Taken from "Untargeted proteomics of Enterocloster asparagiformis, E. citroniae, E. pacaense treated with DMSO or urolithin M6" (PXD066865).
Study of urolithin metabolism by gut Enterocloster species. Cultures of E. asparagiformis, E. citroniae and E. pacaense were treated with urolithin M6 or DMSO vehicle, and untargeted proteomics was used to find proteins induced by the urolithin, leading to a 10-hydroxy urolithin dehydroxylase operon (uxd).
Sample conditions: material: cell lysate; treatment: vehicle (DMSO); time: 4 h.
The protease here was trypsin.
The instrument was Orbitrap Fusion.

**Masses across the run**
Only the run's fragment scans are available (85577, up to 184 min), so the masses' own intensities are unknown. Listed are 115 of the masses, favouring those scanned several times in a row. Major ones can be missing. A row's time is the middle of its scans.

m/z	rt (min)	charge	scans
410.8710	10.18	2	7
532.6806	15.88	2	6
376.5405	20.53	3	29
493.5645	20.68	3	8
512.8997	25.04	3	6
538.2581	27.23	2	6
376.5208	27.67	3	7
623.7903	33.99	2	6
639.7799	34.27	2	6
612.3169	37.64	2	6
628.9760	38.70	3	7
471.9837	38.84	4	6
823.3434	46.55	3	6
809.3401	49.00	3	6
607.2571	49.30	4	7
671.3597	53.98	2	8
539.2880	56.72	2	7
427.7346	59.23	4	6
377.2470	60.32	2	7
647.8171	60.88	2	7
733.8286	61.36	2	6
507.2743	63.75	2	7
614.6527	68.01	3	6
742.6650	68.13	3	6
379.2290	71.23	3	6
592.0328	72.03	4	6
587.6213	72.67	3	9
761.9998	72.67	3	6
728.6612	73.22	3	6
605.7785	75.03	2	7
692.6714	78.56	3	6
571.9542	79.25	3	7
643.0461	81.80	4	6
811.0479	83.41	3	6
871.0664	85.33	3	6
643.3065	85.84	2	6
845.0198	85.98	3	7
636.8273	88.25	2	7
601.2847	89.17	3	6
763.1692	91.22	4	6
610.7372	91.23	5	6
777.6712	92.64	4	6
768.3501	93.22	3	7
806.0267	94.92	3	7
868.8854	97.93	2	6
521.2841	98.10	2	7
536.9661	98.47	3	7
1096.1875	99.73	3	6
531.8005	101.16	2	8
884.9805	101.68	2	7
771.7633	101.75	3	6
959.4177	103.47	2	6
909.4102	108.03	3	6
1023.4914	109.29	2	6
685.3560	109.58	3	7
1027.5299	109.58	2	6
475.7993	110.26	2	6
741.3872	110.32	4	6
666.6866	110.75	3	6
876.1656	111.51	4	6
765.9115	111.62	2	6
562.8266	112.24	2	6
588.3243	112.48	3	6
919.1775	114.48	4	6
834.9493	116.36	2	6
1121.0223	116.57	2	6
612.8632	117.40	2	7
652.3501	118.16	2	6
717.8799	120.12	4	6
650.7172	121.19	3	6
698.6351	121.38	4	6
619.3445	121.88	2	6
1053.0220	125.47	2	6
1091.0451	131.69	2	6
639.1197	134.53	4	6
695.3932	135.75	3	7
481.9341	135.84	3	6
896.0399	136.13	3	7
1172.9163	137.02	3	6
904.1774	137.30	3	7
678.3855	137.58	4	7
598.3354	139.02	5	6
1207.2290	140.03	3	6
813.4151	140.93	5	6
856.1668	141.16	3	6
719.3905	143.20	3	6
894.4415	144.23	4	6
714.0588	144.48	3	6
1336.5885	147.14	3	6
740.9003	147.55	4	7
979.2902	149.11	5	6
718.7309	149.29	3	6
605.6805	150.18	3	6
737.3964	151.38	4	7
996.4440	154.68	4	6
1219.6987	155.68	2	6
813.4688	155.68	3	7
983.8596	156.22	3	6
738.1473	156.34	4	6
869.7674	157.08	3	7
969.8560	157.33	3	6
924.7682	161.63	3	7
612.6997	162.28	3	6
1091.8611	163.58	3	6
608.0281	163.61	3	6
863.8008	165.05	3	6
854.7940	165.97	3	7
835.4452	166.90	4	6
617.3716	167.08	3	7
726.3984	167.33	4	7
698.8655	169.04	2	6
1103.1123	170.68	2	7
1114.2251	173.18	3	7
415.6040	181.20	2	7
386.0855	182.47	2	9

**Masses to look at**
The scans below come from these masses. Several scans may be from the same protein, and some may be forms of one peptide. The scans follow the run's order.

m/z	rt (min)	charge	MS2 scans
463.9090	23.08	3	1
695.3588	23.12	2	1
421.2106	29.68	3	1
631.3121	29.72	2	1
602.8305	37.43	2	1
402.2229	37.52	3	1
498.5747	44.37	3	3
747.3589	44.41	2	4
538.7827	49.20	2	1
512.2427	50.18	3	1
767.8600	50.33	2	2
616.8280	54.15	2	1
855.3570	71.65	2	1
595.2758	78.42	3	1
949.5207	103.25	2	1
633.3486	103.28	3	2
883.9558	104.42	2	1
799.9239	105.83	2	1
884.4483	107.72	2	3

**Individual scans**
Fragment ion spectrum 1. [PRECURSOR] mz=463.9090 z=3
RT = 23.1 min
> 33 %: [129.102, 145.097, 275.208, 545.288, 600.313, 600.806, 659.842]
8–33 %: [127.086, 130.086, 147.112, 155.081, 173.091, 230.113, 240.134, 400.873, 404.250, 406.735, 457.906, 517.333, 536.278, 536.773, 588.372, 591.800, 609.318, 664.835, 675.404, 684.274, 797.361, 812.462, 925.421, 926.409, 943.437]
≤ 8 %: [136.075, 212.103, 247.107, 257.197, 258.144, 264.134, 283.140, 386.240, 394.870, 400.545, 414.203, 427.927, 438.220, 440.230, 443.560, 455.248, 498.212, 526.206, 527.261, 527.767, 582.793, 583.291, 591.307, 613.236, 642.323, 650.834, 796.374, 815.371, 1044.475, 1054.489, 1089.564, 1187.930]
What each peak is:
- 600.806: y10-17^2+
- 545.288: y9^2+
- 600.313: y10-18^2+
- 129.102: y1-18
- 145.097: a2
- 659.842: y11^2+
- 275.208: y2
- 173.091: b2
- 609.318: y10^2+
- 147.112: y1
- 675.404: y6
- 536.773: y9-17^2+
- 130.086: y1-17
- 406.735: y7^2+
- 588.372: y5
- 240.134: int(EK-18)
- 812.462: y7
- 155.081: b2-18
- 536.278: y9-18^2+
- 404.250: y3
- 230.113: int(TQ)
- 457.906: precursor-18^3+
- 517.333: y4
- 650.834: y11-18^2+
- 386.240: y3-18
- 283.140: b3-18
- 440.230: y11^3+
- 1089.564: y9
- 212.103: int(TQ-18)
- 136.075: immonium Y
- 257.197: y2-18
- 258.144: int(EK)
Call: ATQYNHSAIEKK 99%
Protein: Leucine--tRNA ligase (leuS, A0ABV2FTY5, Enterocloster citroniae)

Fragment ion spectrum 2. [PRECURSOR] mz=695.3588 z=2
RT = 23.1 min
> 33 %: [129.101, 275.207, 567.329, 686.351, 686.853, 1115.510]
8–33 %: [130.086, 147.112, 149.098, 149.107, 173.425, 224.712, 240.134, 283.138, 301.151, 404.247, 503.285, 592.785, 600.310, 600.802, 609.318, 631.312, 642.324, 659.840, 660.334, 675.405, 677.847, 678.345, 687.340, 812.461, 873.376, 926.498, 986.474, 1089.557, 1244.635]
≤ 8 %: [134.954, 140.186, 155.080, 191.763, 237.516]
The same neutral mass as scan 1, in a different charge state and at about the same time. The peaks in common include scan 1's y1, y2, y3, y6, y7, y9, y10^2+ and y11^2+.
What each peak is:
- 686.853: precursor-17^2+
- 129.101: y1-18
- 1115.510: b10
- 686.351: precursor-18^2+
- 275.207: y2
- 1089.557: y9
- 600.802: y10-17^2+
- 926.498: y8
- 986.474: b9
- 147.112: y1
- 873.376: b8
- 675.405: y6
- 812.461: y7
- 609.318: y10^2+
- 283.138: b3-18
- 404.247: y3
- 600.310: y10-18^2+
- 659.840: y11^2+
- 130.086: y1-17
- 301.151: b3
- 155.080: b2-18
Call: ATQYNHSAIEKK 99%
Protein: Leucine--tRNA ligase (leuS, A0ABV2FTY5, Enterocloster citroniae)

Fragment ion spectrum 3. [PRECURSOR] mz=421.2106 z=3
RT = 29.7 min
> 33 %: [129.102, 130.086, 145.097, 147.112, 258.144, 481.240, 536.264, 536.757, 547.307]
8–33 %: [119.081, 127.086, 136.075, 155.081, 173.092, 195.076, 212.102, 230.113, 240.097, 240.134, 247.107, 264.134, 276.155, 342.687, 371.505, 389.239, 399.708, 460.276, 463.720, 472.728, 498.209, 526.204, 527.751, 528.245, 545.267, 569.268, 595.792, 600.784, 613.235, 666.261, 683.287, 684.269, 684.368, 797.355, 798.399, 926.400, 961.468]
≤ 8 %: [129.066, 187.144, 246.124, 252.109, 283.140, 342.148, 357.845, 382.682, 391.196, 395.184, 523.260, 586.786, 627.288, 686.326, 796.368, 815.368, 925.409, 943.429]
Compared with scan 2, this peptide measures about 128.09 Da lighter. Shared peaks include scan 2's y1. Shifted by that mass, divided by the ion's charge: that scan's y3 to 276.155 (y2 here), y6 to 547.307 (y5 here), y7 to 684.368 (y6 here), y9 to 961.468 (y8 here), y10^2+ to 545.267 (y9^2+ here).
What each peak is:
- 536.757: y9-17^2+
- 536.264: y9-18^2+
- 145.097: a2
- 147.112: y1
- 129.102: y1-18
- 481.240: y8^2+
- 547.307: y5
- 258.144: y2-18
- 130.086: y1-17
- 276.155: y2
- 173.092: b2
- 595.792: y10^2+
- 399.708: y7^2+
- 684.368: y6
- 230.113: int(TQ)
- 342.687: y6^2+
- 961.468: y8
- 472.728: y8-17^2+
- 460.276: y4
- 136.075: immonium Y
- 389.239: y3
- 155.081: b2-18
- 545.267: y9^2+
- 212.102: int(TQ-18)
- 586.786: y10-18^2+
- 391.196: y7-17^2+
- 252.109: int(NH)
- 283.140: b3-18
Call: ATQYNHSAIEK 99%
Protein: Leucine--tRNA ligase (leuS, A0ABV2FTY5, Enterocloster citroniae)

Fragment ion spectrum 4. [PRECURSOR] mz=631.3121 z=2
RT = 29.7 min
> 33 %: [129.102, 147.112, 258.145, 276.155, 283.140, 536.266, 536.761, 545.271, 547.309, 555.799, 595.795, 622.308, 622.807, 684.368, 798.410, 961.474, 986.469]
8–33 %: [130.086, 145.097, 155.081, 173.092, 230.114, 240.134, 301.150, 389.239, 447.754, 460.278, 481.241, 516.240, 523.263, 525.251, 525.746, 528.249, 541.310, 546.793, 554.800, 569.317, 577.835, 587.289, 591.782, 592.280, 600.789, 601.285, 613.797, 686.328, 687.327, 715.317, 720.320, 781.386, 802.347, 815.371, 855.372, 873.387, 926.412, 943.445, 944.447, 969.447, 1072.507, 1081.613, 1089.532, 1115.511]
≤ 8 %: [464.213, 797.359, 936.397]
The same neutral mass as scan 3, in a different charge state and at about the same time. The peaks in common include that scan's y3, y4, y5, y6, y8, y8^2+, y9^2+ and y10^2+.
What each peak is:
- 536.761: y9-17^2+
- 961.474: y8
- 622.807: precursor-18^2+ M+1
- 798.410: y7
- 595.795: y10^2+
- 622.308: precursor-18^2+
- 147.112: y1
- 536.266: y9-18^2+
- 258.145: y2-18
- 276.155: y2
- 986.469: b9
- 283.140: b3-18
- 547.309: y5
- 129.102: y1-18
- 684.368: y6
- 545.271: y9^2+
- 1089.532: y9
- 873.387: b8
- 155.081: b2-18
- 1115.511: b10
- 145.097: a2
- 173.092: b2
- 130.086: y1-17
- 1072.507: y9-17
- 715.317: b6
- 389.239: y3
- 802.347: b7
- 460.278: y4
- 855.372: b8-18
- 301.150: b3
- 944.447: y8-17
- 481.241: y8^2+
- 230.114: int(TQ)
- 781.386: y7-17
- 969.447: b9-17
- 464.213: b4
Call: ATQYNHSAIEK 99%
Protein: Leucine--tRNA ligase (leuS, A0ABV2FTY5, Enterocloster citroniae)

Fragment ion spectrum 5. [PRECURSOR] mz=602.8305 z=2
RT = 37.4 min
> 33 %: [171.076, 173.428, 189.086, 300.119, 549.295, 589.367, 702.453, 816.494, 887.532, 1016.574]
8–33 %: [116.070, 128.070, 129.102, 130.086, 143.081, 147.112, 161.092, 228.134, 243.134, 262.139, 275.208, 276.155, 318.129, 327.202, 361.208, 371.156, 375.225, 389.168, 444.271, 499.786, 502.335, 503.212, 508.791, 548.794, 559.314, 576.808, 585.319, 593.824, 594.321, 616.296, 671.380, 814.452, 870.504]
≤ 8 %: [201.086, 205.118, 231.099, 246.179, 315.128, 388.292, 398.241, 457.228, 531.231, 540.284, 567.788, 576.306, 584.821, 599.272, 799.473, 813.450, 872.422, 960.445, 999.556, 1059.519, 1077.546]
What each peak is:
- 887.532: y8
- 589.367: y5
- 816.494: y7
- 1016.574: y9
- 189.086: b2
- 300.119: b3-18
- 702.453: y6
- 171.076: b2-18
- 161.092: a2
- 147.112: y1
- 129.102: y1-18
- 508.791: y9^2+
- 594.321: precursor-17^2+
- 593.824: precursor-18^2+
- 499.786: y9-18^2+
- 318.129: b3
- 275.208: y2
- 559.314: y10^2+
- 228.134: int(NI)
- 130.086: y1-17
- 389.168: b4
- 502.335: y4
- 371.156: b4-18
- 503.212: b5
- 444.271: y8^2+
- 870.504: y8-17
- 616.296: b6
- 799.473: y7-17
- 388.292: y3
- 201.086: int(EA)
- 599.272: b6-17
- 999.556: y9-17
- 315.128: int(EAN)
- 231.099: int(TE)
Call: STEANISNIKK 99%
Protein: Leucine--tRNA ligase (leuS, A0ABV2FTY5, Enterocloster citroniae)

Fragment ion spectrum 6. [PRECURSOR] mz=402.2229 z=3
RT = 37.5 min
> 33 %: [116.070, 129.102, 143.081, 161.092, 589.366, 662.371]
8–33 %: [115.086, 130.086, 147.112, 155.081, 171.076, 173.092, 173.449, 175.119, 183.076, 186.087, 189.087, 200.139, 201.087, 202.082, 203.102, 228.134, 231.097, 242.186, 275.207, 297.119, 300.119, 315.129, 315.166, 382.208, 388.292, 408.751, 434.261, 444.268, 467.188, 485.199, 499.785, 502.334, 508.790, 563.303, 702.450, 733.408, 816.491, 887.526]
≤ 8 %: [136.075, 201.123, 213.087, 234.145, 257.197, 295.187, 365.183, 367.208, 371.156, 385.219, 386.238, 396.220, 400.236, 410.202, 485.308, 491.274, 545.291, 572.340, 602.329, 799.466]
The same neutral mass as scan 5, in a different charge state and at about the same time. Recurring here: scan 5's y3, y4, y5, y6, y7, y8, y8^2+ and y9^2+.
What each peak is:
- 589.366: y5
- 129.102: y1-18
- 161.092: a2
- 297.119: int(EAN-18)
- 702.450: y6
- 499.785: y9-18^2+
- 189.087: b2
- 275.207: y2
- 147.112: y1
- 502.334: y4
- 816.491: y7
- 171.076: b2-18
- 200.139: int(NI-28)
- 444.268: y8^2+
- 173.092: int(EA-28)
- 202.082: int(SN)
- 130.086: y1-17
- 203.102: int(TE-28)
- 183.076: int(EA-18)
- 887.526: y8
- 186.087: int(AN)
- 408.751: y7^2+
- 315.166: int(NIS)
- 231.097: int(TE)
- 485.199: b5-18
- 300.119: b3-18
- 508.790: y9^2+
- 388.292: y3
- 315.129: int(EAN)
- 242.186: int(IK)
- 201.087: int(EA)
- 228.134: int(NI)
- 257.197: y2-18
- 400.236: y7-17^2+
- 213.087: int(TE-18)
- 572.340: y5-17
- 485.308: y4-17
- 295.187: y5^2+
- 201.123: int(IS)
- 799.466: y7-17
- 371.156: b4-18
- 396.220: precursor-18^3+
Call: STEANISNIKK 99%
Protein: Leucine--tRNA ligase (leuS, A0ABV2FTY5, Enterocloster citroniae)
Likely also present: AAVESLSK/2 at m/z 402.73, with b2 143.081, y2 234.145, y4 434.261, y5 563.303, y6 662.371, y7 733.408

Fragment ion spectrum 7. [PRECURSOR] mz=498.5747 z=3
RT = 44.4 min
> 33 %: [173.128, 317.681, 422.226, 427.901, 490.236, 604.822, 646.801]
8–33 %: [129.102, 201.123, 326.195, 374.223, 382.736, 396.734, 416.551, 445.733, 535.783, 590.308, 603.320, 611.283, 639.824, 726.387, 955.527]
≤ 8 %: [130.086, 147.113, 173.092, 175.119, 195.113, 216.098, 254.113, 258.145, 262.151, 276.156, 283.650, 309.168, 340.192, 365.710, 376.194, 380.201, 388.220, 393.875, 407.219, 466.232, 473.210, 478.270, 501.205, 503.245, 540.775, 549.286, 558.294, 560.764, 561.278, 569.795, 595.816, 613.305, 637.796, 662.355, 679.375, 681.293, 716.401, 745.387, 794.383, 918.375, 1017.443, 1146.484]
What each peak is:
- 646.801: y11^2+
- 173.128: a2
- 445.733: y7^2+
- 611.283: y10^2+
- 201.123: b2
- 129.102: y1-18
- 637.796: y11-18^2+
- 147.113: y1
- 560.764: y9^2+
- 258.145: y2-18
- 130.086: y1-17
- 503.245: y8^2+
- 276.156: y2
Call: SLATDDTREEVEK picked at isotope +1 99%
Protein: a variant or close relative of Leucine--tRNA ligase (leuS, A0ABV2FTY5, Enterocloster citroniae)

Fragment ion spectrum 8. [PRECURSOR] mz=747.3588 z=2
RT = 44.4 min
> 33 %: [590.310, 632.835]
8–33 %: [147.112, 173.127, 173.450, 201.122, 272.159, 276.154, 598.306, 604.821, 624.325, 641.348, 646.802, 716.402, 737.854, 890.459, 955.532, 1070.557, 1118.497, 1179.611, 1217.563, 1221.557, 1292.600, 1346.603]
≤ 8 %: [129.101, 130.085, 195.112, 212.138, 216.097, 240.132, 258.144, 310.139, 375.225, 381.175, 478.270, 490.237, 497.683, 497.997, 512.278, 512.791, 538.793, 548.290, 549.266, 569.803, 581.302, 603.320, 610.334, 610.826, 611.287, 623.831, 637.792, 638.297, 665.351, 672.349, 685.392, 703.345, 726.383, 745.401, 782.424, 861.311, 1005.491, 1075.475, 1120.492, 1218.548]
What each peak is:
- 646.802: y11^2+
- 173.127: a2
- 201.122: b2
- 737.854: precursor-18^2+
- 1346.603: b12
- 1292.600: y11
- 1118.497: b10
- 272.159: b3
- 147.112: y1
- 1217.563: b11
- 890.459: y7
- 276.154: y2
- 1221.557: y10
- 1120.492: y9
- 129.101: y1-18
- 258.144: y2-18
- 611.287: y10^2+
- 375.225: y3
- 130.085: y1-17
- 1005.491: y8
- 638.297: y11-17^2+
- 637.792: y11-18^2+
- 703.345: y12^2+
Call: SLATDDTREEVEK picked at isotope +1 99%
Protein: a variant or close relative of Leucine--tRNA ligase (leuS, A0ABV2FTY5, Enterocloster citroniae)

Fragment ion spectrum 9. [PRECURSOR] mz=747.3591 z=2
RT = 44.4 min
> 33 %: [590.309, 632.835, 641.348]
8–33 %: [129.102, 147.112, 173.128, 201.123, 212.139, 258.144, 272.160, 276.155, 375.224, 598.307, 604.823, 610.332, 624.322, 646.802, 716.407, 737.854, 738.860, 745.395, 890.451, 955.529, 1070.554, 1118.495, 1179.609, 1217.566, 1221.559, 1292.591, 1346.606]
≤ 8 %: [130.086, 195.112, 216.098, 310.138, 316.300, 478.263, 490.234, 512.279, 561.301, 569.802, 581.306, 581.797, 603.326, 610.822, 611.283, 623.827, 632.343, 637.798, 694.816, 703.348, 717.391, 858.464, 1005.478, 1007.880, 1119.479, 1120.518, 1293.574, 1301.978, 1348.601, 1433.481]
What each peak is:
- 173.128: a2
- 201.123: b2
- 646.802: y11^2+
- 147.112: y1
- 1346.606: b12
- 1292.591: y11
- 1217.566: b11
- 737.854: precursor-18^2+
- 1118.495: b10
- 1221.559: y10
- 276.155: y2
- 129.102: y1-18
- 890.451: y7
- 258.144: y2-18
- 272.160: b3
- 375.224: y3
- 1005.478: y8
- 703.348: y12^2+
- 1120.518: y9
- 130.086: y1-17
- 611.283: y10^2+
- 637.798: y11-18^2+
Call: SLATDDTREEVEK picked at isotope +1 99%
Protein: a variant or close relative of Leucine--tRNA ligase (leuS, A0ABV2FTY5, Enterocloster citroniae)

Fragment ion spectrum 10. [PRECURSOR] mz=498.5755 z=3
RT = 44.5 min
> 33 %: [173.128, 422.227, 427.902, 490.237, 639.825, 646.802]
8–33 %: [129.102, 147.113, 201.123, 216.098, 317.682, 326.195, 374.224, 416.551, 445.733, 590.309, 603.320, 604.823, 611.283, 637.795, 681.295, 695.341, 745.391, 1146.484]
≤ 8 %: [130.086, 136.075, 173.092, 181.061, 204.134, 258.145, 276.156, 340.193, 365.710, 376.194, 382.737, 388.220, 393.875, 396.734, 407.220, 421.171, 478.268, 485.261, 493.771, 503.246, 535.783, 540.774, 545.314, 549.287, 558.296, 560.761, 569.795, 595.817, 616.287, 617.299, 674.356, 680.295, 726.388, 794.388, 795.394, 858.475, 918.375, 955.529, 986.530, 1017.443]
What each peak is:
- 646.802: y11^2+
- 173.128: a2
- 611.283: y10^2+
- 445.733: y7^2+
- 201.123: b2
- 129.102: y1-18
- 637.795: y11-18^2+
- 147.113: y1
- 130.086: y1-17
- 560.761: y9^2+
- 503.246: y8^2+
- 258.145: y2-18
- 276.156: y2
- 616.287: y5-17
Call: SLATDDTREEVEK picked at isotope +1 99%
Protein: a variant or close relative of Leucine--tRNA ligase (leuS, A0ABV2FTY5, Enterocloster citroniae)

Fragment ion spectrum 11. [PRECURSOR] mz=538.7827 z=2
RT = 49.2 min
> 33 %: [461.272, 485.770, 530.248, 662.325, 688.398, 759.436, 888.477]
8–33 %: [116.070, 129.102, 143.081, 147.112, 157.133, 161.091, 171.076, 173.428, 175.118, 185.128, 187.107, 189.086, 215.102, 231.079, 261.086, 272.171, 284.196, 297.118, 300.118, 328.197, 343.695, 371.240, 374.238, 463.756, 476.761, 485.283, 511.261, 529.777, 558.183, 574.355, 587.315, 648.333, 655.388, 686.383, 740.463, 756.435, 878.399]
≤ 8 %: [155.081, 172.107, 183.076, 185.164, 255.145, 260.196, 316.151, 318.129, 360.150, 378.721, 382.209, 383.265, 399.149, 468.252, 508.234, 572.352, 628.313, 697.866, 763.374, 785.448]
Compared with scan 5, this peptide measures about 128.10 Da lighter. The peaks in common include that scan's b2, b3 and y1. Moved by the same mass: that scan's y3 to 260.196 (y2 here), y4 to 374.238 (y3 here), y5 to 461.272 (y4 here), y6 to 574.355 (y5 here), y7 to 688.398 (y6 here).
What each peak is:
- 759.436: y7
- 461.272: y4
- 888.477: y8
- 688.398: y6
- 189.086: b2
- 171.076: b2-18
- 161.091: a2
- 300.118: b3-18
- 129.102: y1-18
- 529.777: precursor-18^2+
- 574.355: y5
- 147.112: y1
- 374.238: y3
- 318.129: b3
- 260.196: y2
Call: STEANISNIK 99%
Protein: Leucine--tRNA ligase (leuS, A0ABV2FTY5, Enterocloster citroniae)

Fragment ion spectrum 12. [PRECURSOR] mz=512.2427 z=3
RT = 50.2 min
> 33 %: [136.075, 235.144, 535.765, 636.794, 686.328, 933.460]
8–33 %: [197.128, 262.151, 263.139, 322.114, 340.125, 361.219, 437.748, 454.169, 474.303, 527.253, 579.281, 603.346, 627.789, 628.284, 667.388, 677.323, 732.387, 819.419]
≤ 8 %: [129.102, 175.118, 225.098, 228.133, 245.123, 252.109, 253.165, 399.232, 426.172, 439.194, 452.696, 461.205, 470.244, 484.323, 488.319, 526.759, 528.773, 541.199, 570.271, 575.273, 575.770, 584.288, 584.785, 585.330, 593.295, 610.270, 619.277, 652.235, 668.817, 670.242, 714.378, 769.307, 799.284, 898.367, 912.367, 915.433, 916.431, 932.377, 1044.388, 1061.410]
What each peak is:
- 136.075: immonium Y
- 636.794: y11^2+
- 235.144: a2
- 686.328: y12^2+
- 535.765: y9^2+
- 933.460: y8
- 819.419: y7
- 579.281: y10^2+
- 603.346: y5
- 361.219: y3
- 474.303: y4
- 628.284: b11-18^2+
- 627.789: y11-18^2+
- 262.151: y2
- 263.139: b2
- 732.387: y6
- 340.125: int(DSH)
- 454.169: int(DSHN)
- 677.323: y12-18^2+
- 322.114: int(DSH-18)
- 527.253: y9-17^2+
- 175.118: y1
- 225.098: int(SH)
- 1061.410: b9
- 570.271: y10-18^2+
- 526.759: y9-18^2+
- 916.431: y8-17
- 252.109: int(HN)
- 245.123: y2-17
- 932.377: b8
- 585.330: y5-18
- 439.194: int(VDSH)
- 1044.388: b9-17
- 426.172: int(SHNS)
- 714.378: y6-18
Call: YVDSHNSEELVSR 99%
Protein: a variant or close relative of Leucine--tRNA ligase (leuS, A0ABV2FTY5, Enterocloster citroniae)

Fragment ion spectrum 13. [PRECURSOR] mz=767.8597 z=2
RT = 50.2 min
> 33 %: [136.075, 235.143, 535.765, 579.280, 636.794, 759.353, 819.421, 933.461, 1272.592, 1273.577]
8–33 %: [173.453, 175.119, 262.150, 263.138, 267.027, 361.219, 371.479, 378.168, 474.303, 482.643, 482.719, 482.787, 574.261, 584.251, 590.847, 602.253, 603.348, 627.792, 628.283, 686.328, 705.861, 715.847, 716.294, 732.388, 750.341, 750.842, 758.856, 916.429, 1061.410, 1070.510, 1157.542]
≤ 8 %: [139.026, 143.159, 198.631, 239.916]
Same neutral mass as scan 12, in a different charge state and at about the same time. Shared peaks include that scan's y5, y6, y7, y8, y9^2+, y10^2+, y11^2+ and y12^2+.
What each peak is:
- 636.794: y11^2+
- 933.461: y8
- 579.280: y10^2+
- 819.421: y7
- 759.353: precursor-17^2+
- 235.143: a2
- 535.765: y9^2+
- 1272.592: y11
- 1273.577: b11
- 136.075: immonium Y
- 1070.510: y9
- 758.856: precursor-18^2+
- 574.261: a5
- 686.328: y12^2+
- 1157.542: y10
- 716.294: b6
- 262.150: y2
- 602.253: b5
- 732.388: y6
- 474.303: y4
- 263.138: b2
- 175.119: y1
- 628.283: b11-18^2+
- 361.219: y3
- 1061.410: b9
- 603.348: y5
- 627.792: y11-18^2+
- 584.251: b5-18
- 916.429: y8-17
- 378.168: b3
Call: YVDSHNSEELVSR 99%
Protein: a variant or close relative of Leucine--tRNA ligase (leuS, A0ABV2FTY5, Enterocloster citroniae)

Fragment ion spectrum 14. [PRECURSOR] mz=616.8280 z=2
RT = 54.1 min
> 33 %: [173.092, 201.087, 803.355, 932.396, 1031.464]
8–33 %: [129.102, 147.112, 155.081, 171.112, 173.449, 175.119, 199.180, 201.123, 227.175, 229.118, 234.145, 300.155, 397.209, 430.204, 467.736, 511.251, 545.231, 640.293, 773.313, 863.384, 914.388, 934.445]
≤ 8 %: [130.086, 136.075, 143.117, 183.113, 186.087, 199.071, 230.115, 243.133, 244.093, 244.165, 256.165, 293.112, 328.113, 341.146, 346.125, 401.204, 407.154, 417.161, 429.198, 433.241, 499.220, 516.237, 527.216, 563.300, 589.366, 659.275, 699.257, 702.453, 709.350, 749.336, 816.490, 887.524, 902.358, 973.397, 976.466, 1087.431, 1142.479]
What each peak is:
- 129.102: y1-18
- 147.112: y1
- 346.125: b3
- 816.490: y7
- 130.086: y1-17
- 589.366: y5
- 199.071: b2-18
- 417.161: b4
- 887.524: y8
- 328.113: b3-18
- 702.453: y6
Call: (fo)-STEANISNIKK 25%; S(fo)TEANISNIKK 10%; something unlisted 65%
These differ only in where the modification sits.
Protein: Leucine--tRNA ligase (leuS, A0ABV2FTY5, Enterocloster citroniae), if the peptide is right

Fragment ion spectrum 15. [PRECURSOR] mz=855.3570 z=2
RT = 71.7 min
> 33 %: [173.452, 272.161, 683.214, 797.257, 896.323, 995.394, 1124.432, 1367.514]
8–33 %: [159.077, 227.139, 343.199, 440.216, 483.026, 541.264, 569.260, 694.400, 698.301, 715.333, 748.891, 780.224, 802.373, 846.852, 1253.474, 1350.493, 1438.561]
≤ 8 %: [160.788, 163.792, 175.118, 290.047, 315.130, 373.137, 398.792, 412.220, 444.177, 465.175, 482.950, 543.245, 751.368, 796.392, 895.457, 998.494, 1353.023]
What each peak is:
- 896.323: y7
- 797.257: y6
- 995.394: y8
- 1124.432: y9
- 272.161: b3
- 1367.514: y11
- 683.214: y5
- 1253.474: y10
- 569.260: b6-17
- 440.216: b5-17
- 1438.561: y12
- 343.199: b4
- 698.301: b7-17
- 780.224: y6-17
- 715.333: b7
- 846.852: precursor-17^2+
- 159.077: b2
- 1350.493: y11-17
- 373.137: int(NEE)
- 796.392: b8-18
- 175.118: y1
- 895.457: b9-18
- 465.175: y3
- 315.130: int(ANE)
Call: TGLANEEVVNGC[+58.0055]C[+58.0055]ER 90%
Protein: Leucine--tRNA ligase (leuS, A0ABV2FTY5, Enterocloster citroniae)

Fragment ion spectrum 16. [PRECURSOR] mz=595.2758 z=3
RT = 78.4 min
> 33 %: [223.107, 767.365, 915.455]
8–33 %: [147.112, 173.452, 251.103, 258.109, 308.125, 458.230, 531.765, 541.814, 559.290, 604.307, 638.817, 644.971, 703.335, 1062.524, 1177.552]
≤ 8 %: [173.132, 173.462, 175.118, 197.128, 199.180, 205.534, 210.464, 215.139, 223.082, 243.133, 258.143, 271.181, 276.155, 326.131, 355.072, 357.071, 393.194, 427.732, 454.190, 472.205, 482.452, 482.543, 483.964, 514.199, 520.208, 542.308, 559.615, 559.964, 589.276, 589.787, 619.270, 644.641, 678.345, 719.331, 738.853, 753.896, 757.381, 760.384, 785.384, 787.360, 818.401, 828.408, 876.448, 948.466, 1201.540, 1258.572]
What each peak is:
- 223.107: a2
- 915.455: y8
- 767.365: y14^2+
- 458.230: y8^2+
- 1062.524: y9
- 531.765: y9^2+
- 308.125: b3
- 251.103: b2
- 1177.552: y10
- 703.335: y12^2+
- 604.307: y5
- 638.817: y11^2+
- 147.112: y1
- 258.109: int(GAE)
- 589.276: y10^2+
- 719.331: y6
- 738.853: y13^2+
- 276.155: y2
- 258.143: y2-18
- 818.401: y7
- 197.128: int(PV)
Call: SYGAEVDFPVDGRDEK 99%
Protein: a variant or close relative of Leucine--tRNA ligase (leuS, A0ABV2FTY5, Enterocloster citroniae)

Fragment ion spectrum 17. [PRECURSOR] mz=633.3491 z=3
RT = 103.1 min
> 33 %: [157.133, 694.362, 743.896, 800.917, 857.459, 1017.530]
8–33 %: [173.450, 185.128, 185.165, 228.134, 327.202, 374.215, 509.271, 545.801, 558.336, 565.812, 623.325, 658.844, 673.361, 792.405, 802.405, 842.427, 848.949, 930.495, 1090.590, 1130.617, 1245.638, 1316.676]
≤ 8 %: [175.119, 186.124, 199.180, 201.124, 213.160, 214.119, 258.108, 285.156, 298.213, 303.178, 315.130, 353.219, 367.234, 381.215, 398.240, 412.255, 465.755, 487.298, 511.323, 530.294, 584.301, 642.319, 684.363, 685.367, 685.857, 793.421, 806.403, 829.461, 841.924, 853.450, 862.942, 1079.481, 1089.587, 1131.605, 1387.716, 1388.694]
What each peak is:
- 857.459: y17^2+
- 694.362: y14^2+
- 800.917: y16^2+
- 157.133: a2
- 743.896: y15^2+
- 1017.530: y10
- 658.844: y13^2+
- 185.128: b2
- 802.405: y8
- 228.134: int(IN)
- 374.215: y4
- 558.336: y6
- 565.812: y11^2+
- 623.325: y12^2+
- 673.361: y7
- 1245.638: y12
- 1316.676: y13
- 792.405: y16-17^2+
- 848.949: y17-17^2+
- 930.495: y9
- 1130.617: y11
- 327.202: int(INV)
- 509.271: y10^2+
- 398.240: int(INVA)
- 285.156: int(NVA)
- 487.298: y5
- 303.178: y3
- 186.124: int(NV-28)
- 1387.716: y14
- 511.323: b5
- 412.255: b4
- 298.213: b3
- 214.119: int(NV)
- 258.108: int(AAD)
- 465.755: y9^2+
- 175.119: y1
- 201.124: int(IS)
Call: AIINVAADISKEDALAAGR 99%
Protein: a variant or close relative of Leucine--tRNA ligase (leuS, A0ABV2FTY5, Enterocloster citroniae)

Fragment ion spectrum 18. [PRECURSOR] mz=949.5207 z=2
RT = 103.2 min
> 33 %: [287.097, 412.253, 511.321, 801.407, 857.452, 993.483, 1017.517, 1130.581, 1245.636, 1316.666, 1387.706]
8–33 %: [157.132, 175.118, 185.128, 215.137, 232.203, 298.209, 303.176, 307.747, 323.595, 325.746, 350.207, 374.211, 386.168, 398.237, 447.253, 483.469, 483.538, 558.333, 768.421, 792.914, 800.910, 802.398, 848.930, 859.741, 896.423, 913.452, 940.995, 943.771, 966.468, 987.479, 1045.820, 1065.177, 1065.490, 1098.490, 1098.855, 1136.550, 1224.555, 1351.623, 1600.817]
The same neutral mass as scan 17, at another charge and at about the same time. The peaks in common include scan 17's y6, y8, y10, y12, y13, y14, y16^2+ and y17^2+.
What each peak is:
- 1387.706: y14
- 1316.666: y13
- 1017.517: y10
- 857.452: y17^2+
- 1245.636: y12
- 801.407: y16^2+ M+1
- 511.321: b5
- 412.253: b4
- 800.910: y16^2+
- 398.237: int(INVA)
- 1600.817: y16
- 802.398: y8
- 558.333: y6
- 848.930: y17-17^2+
- 768.421: b8
- 940.995: precursor-17^2+
- 303.176: y3
- 374.211: y4
- 185.128: b2
- 175.118: y1
- 298.209: b3
- 157.132: a2
Call: AIINVAADISKEDALAAGR 99%
Protein: a variant or close relative of Leucine--tRNA ligase (leuS, A0ABV2FTY5, Enterocloster citroniae)

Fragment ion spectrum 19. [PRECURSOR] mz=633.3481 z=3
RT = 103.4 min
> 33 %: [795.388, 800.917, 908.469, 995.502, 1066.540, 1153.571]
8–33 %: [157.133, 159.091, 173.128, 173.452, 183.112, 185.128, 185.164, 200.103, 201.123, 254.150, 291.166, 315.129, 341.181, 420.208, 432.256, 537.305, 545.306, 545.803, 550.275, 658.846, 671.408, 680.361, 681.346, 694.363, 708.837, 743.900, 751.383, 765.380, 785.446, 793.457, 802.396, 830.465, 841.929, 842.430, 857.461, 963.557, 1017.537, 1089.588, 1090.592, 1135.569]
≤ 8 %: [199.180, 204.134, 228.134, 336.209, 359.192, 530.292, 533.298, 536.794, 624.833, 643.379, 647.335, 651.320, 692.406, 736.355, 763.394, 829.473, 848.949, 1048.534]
Same precursor as scan 17 and at about the same time. The peaks in common include that scan's b2, y8, y10, y13^2+, y14^2+, y15^2+, y16^2+ and y17^2+.
What each peak is:
- 800.917: y16^2+
- 857.461: y17^2+
- 694.363: y14^2+
- 157.133: a2
- 743.900: y15^2+
- 658.846: y13^2+
- 185.128: b2
- 1017.537: y10
- 802.396: y8
- 848.949: y17-17^2+
Call: AIINVAADISKEDALAAGR 90%
Protein: a variant or close relative of Leucine--tRNA ligase (leuS, A0ABV2FTY5, Enterocloster citroniae)

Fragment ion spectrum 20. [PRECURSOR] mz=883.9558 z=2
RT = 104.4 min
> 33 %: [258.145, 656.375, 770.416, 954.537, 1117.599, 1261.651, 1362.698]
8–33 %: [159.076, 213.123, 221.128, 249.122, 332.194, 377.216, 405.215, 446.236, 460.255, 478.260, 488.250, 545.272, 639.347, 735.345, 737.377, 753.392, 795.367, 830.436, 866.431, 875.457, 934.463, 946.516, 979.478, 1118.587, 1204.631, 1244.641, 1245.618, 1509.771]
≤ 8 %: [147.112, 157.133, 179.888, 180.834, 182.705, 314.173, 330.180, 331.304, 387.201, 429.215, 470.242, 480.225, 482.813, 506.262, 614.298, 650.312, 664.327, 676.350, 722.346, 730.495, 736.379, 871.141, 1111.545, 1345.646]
What each peak is:
- 770.416: y7
- 656.375: y6
- 1261.651: y12
- 954.537: y9
- 258.145: b3
- 1117.599: y10
- 1362.698: y13
- 1204.631: y11
- 446.236: y4
- 488.250: b5-18
- 639.347: y6-17
- 795.367: b8-18
- 332.194: y3
- 1509.771: y14
- 979.478: b10-18
- 753.392: y7-17
- 159.076: b2
- 249.122: int(FT)
- 545.272: b6-18
- 405.215: b4
- 1244.641: y12-17
- 377.216: a4
- 221.128: int(FT-28)
- 506.262: b5
- 147.112: y1
- 650.312: b7
- 1111.545: b11
- 429.215: y4-17
- 387.201: b4-18
Call: TGVFTGSYAINPLNGQK 99%
Protein: a variant or close relative of Leucine--tRNA ligase (leuS, A0ABV2FTY5, Enterocloster citroniae)

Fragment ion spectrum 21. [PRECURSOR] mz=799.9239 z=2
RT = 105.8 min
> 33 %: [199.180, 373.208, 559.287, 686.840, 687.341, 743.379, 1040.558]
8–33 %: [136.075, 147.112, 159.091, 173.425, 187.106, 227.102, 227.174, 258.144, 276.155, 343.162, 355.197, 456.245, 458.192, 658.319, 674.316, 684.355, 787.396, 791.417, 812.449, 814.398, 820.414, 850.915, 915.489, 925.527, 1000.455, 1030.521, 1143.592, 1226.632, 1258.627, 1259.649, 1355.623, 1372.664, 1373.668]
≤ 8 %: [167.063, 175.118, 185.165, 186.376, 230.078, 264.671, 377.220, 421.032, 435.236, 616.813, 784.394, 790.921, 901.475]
What each peak is:
- 559.287: y4
- 373.208: y3
- 1040.558: b9
- 199.180: a2
- 687.341: y11^2+ M+1
- 686.840: y11^2+
- 743.379: y12^2+
- 1226.632: b10
- 456.245: b4
- 1030.521: y8
- 1373.668: y11 M+1
- 915.489: y7
- 227.174: b2
- 1372.664: y11
- 787.396: y6
- 147.112: y1
- 791.417: precursor-17^2+
- 674.316: y5
- 343.162: int(LND)
- 1258.627: y10
- 159.091: immonium W
- 925.527: b8
- 1143.592: y9
- 684.355: b6
- 258.144: y2-18
- 227.102: int(PE)
- 355.197: y3-18
- 1355.623: y11-17
- 812.449: b7
- 276.155: y2
- 790.921: precursor-18^2+
- 230.078: int(ND)
Call: LLNDLDKLDWPEK 99%
Protein: Leucine--tRNA ligase (leuS, A0ABV2FTY5, Enterocloster citroniae)

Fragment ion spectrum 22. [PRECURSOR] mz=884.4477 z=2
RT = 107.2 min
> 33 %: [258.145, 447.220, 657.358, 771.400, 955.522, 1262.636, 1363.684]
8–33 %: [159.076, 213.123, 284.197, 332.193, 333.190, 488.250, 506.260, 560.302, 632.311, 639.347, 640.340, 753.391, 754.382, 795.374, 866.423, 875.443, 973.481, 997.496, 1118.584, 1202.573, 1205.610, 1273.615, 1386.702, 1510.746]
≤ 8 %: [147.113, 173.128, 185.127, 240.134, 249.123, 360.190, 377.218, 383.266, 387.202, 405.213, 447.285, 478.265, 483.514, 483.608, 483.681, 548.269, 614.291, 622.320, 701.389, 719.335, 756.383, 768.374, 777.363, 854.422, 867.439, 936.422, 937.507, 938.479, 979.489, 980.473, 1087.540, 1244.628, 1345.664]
Compared with scan 20, this peptide measures about 0.98 Da heavier. Recurring here: scan 20's b2, b3, b4, b5, y1 and y3. Moved by the same mass: scan 20's y4 to 447.220, y6 to 657.358, y7 to 771.400, y9 to 955.522, y10 to 1118.584.
What each peak is:
- 657.358: y6
- 447.220: y4
- 771.400: y7
- 258.145: b3
- 1262.636: y12
- 955.522: y9
- 1363.684: y13
- 332.193: y3
- 1118.584: y10
- 1205.610: y11
- 159.076: b2
- 875.443: precursor-18^2+
- 1510.746: y14
- 488.250: b5-18
- 560.302: y5
- 795.374: b8-18
- 506.260: b5
- 997.496: b10
- 632.311: b7-18
- 147.113: y1
- 249.123: int(FT)
- 979.489: b10-18
- 185.127: int(AI)
- 478.265: y9^2+
- 405.213: b4
- 1244.628: y12-18
- 377.218: a4
- 387.202: b4-18
- 1345.664: y13-18
- 240.134: b3-18
Call: TGVFTGSYAINPLN(deam)GQK 99%
Protein: a variant or close relative of Leucine--tRNA ligase (leuS, A0ABV2FTY5, Enterocloster citroniae)

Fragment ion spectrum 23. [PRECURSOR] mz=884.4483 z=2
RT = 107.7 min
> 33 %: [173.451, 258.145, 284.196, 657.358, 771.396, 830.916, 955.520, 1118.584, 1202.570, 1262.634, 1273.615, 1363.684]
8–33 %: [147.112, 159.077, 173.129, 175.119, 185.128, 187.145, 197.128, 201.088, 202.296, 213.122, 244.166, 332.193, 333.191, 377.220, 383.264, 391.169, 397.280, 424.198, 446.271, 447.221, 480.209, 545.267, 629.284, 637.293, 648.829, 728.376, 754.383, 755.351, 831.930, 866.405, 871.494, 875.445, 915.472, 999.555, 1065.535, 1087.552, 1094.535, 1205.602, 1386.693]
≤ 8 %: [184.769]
Same precursor as scan 22. Shared peaks include scan 22's y4, y6, y7, y9, y10, y11, y12 and y13.
What each peak is:
- 657.358: y6
- 771.396: y7
- 955.520: y9
- 1262.634: y12
- 258.145: b3
- 1363.684: y13
- 1118.584: y10
- 1205.602: y11
- 447.221: y4
- 332.193: y3
- 875.445: precursor-18^2+
- 147.112: y1
- 866.405: b9-18
- 754.383: y7-17
- 185.128: int(AI)
- 545.267: b6-18
- 159.077: b2
Call: TGVFTGSYAINPLN(deam)GQK 99%
Protein: a variant or close relative of Leucine--tRNA ligase (leuS, A0ABV2FTY5, Enterocloster citroniae)

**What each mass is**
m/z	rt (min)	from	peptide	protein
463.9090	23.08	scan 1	ATQYNHSAIEKK	leuS
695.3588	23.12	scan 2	ATQYNHSAIEKK	leuS
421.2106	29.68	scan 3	ATQYNHSAIEK	leuS
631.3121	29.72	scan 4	ATQYNHSAIEK	leuS
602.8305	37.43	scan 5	STEANISNIKK	leuS
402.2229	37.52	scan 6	STEANISNIKK	leuS
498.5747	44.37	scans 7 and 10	SLATDDTREEVEK picked at isotope +1	a variant or close relative of leuS
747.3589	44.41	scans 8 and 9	SLATDDTREEVEK picked at isotope +1	a variant or close relative of leuS
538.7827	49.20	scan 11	STEANISNIK	leuS
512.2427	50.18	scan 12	YVDSHNSEELVSR	a variant or close relative of leuS
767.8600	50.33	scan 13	YVDSHNSEELVSR	a variant or close relative of leuS
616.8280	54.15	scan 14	(fo)-STEANISNIKK (only a guess)	leuS, if the peptide is right
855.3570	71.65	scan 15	TGLANEEVVNGC[+58.0055]C[+58.0055]ER	leuS
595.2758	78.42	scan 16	SYGAEVDFPVDGRDEK	a variant or close relative of leuS
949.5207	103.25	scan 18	AIINVAADISKEDALAAGR	a variant or close relative of leuS
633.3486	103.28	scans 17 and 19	AIINVAADISKEDALAAGR	a variant or close relative of leuS
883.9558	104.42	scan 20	TGVFTGSYAINPLNGQK	a variant or close relative of leuS
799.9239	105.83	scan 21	LLNDLDKLDWPEK	leuS
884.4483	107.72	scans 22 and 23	TGVFTGSYAINPLN(deam)GQK	a variant or close relative of leuS

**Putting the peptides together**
- Scans 1, 2, 3, 4, 5, 6, 7, 8, 9, 10, 11, 12, 13, 15, 16, 17, 18, 19, 20, 21, 22 and 23: 11 peptides of Leucine--tRNA ligase (leuS, A0ABV2FTY5, Enterocloster citroniae) or of its close relatives. Scan 14 may belong here too.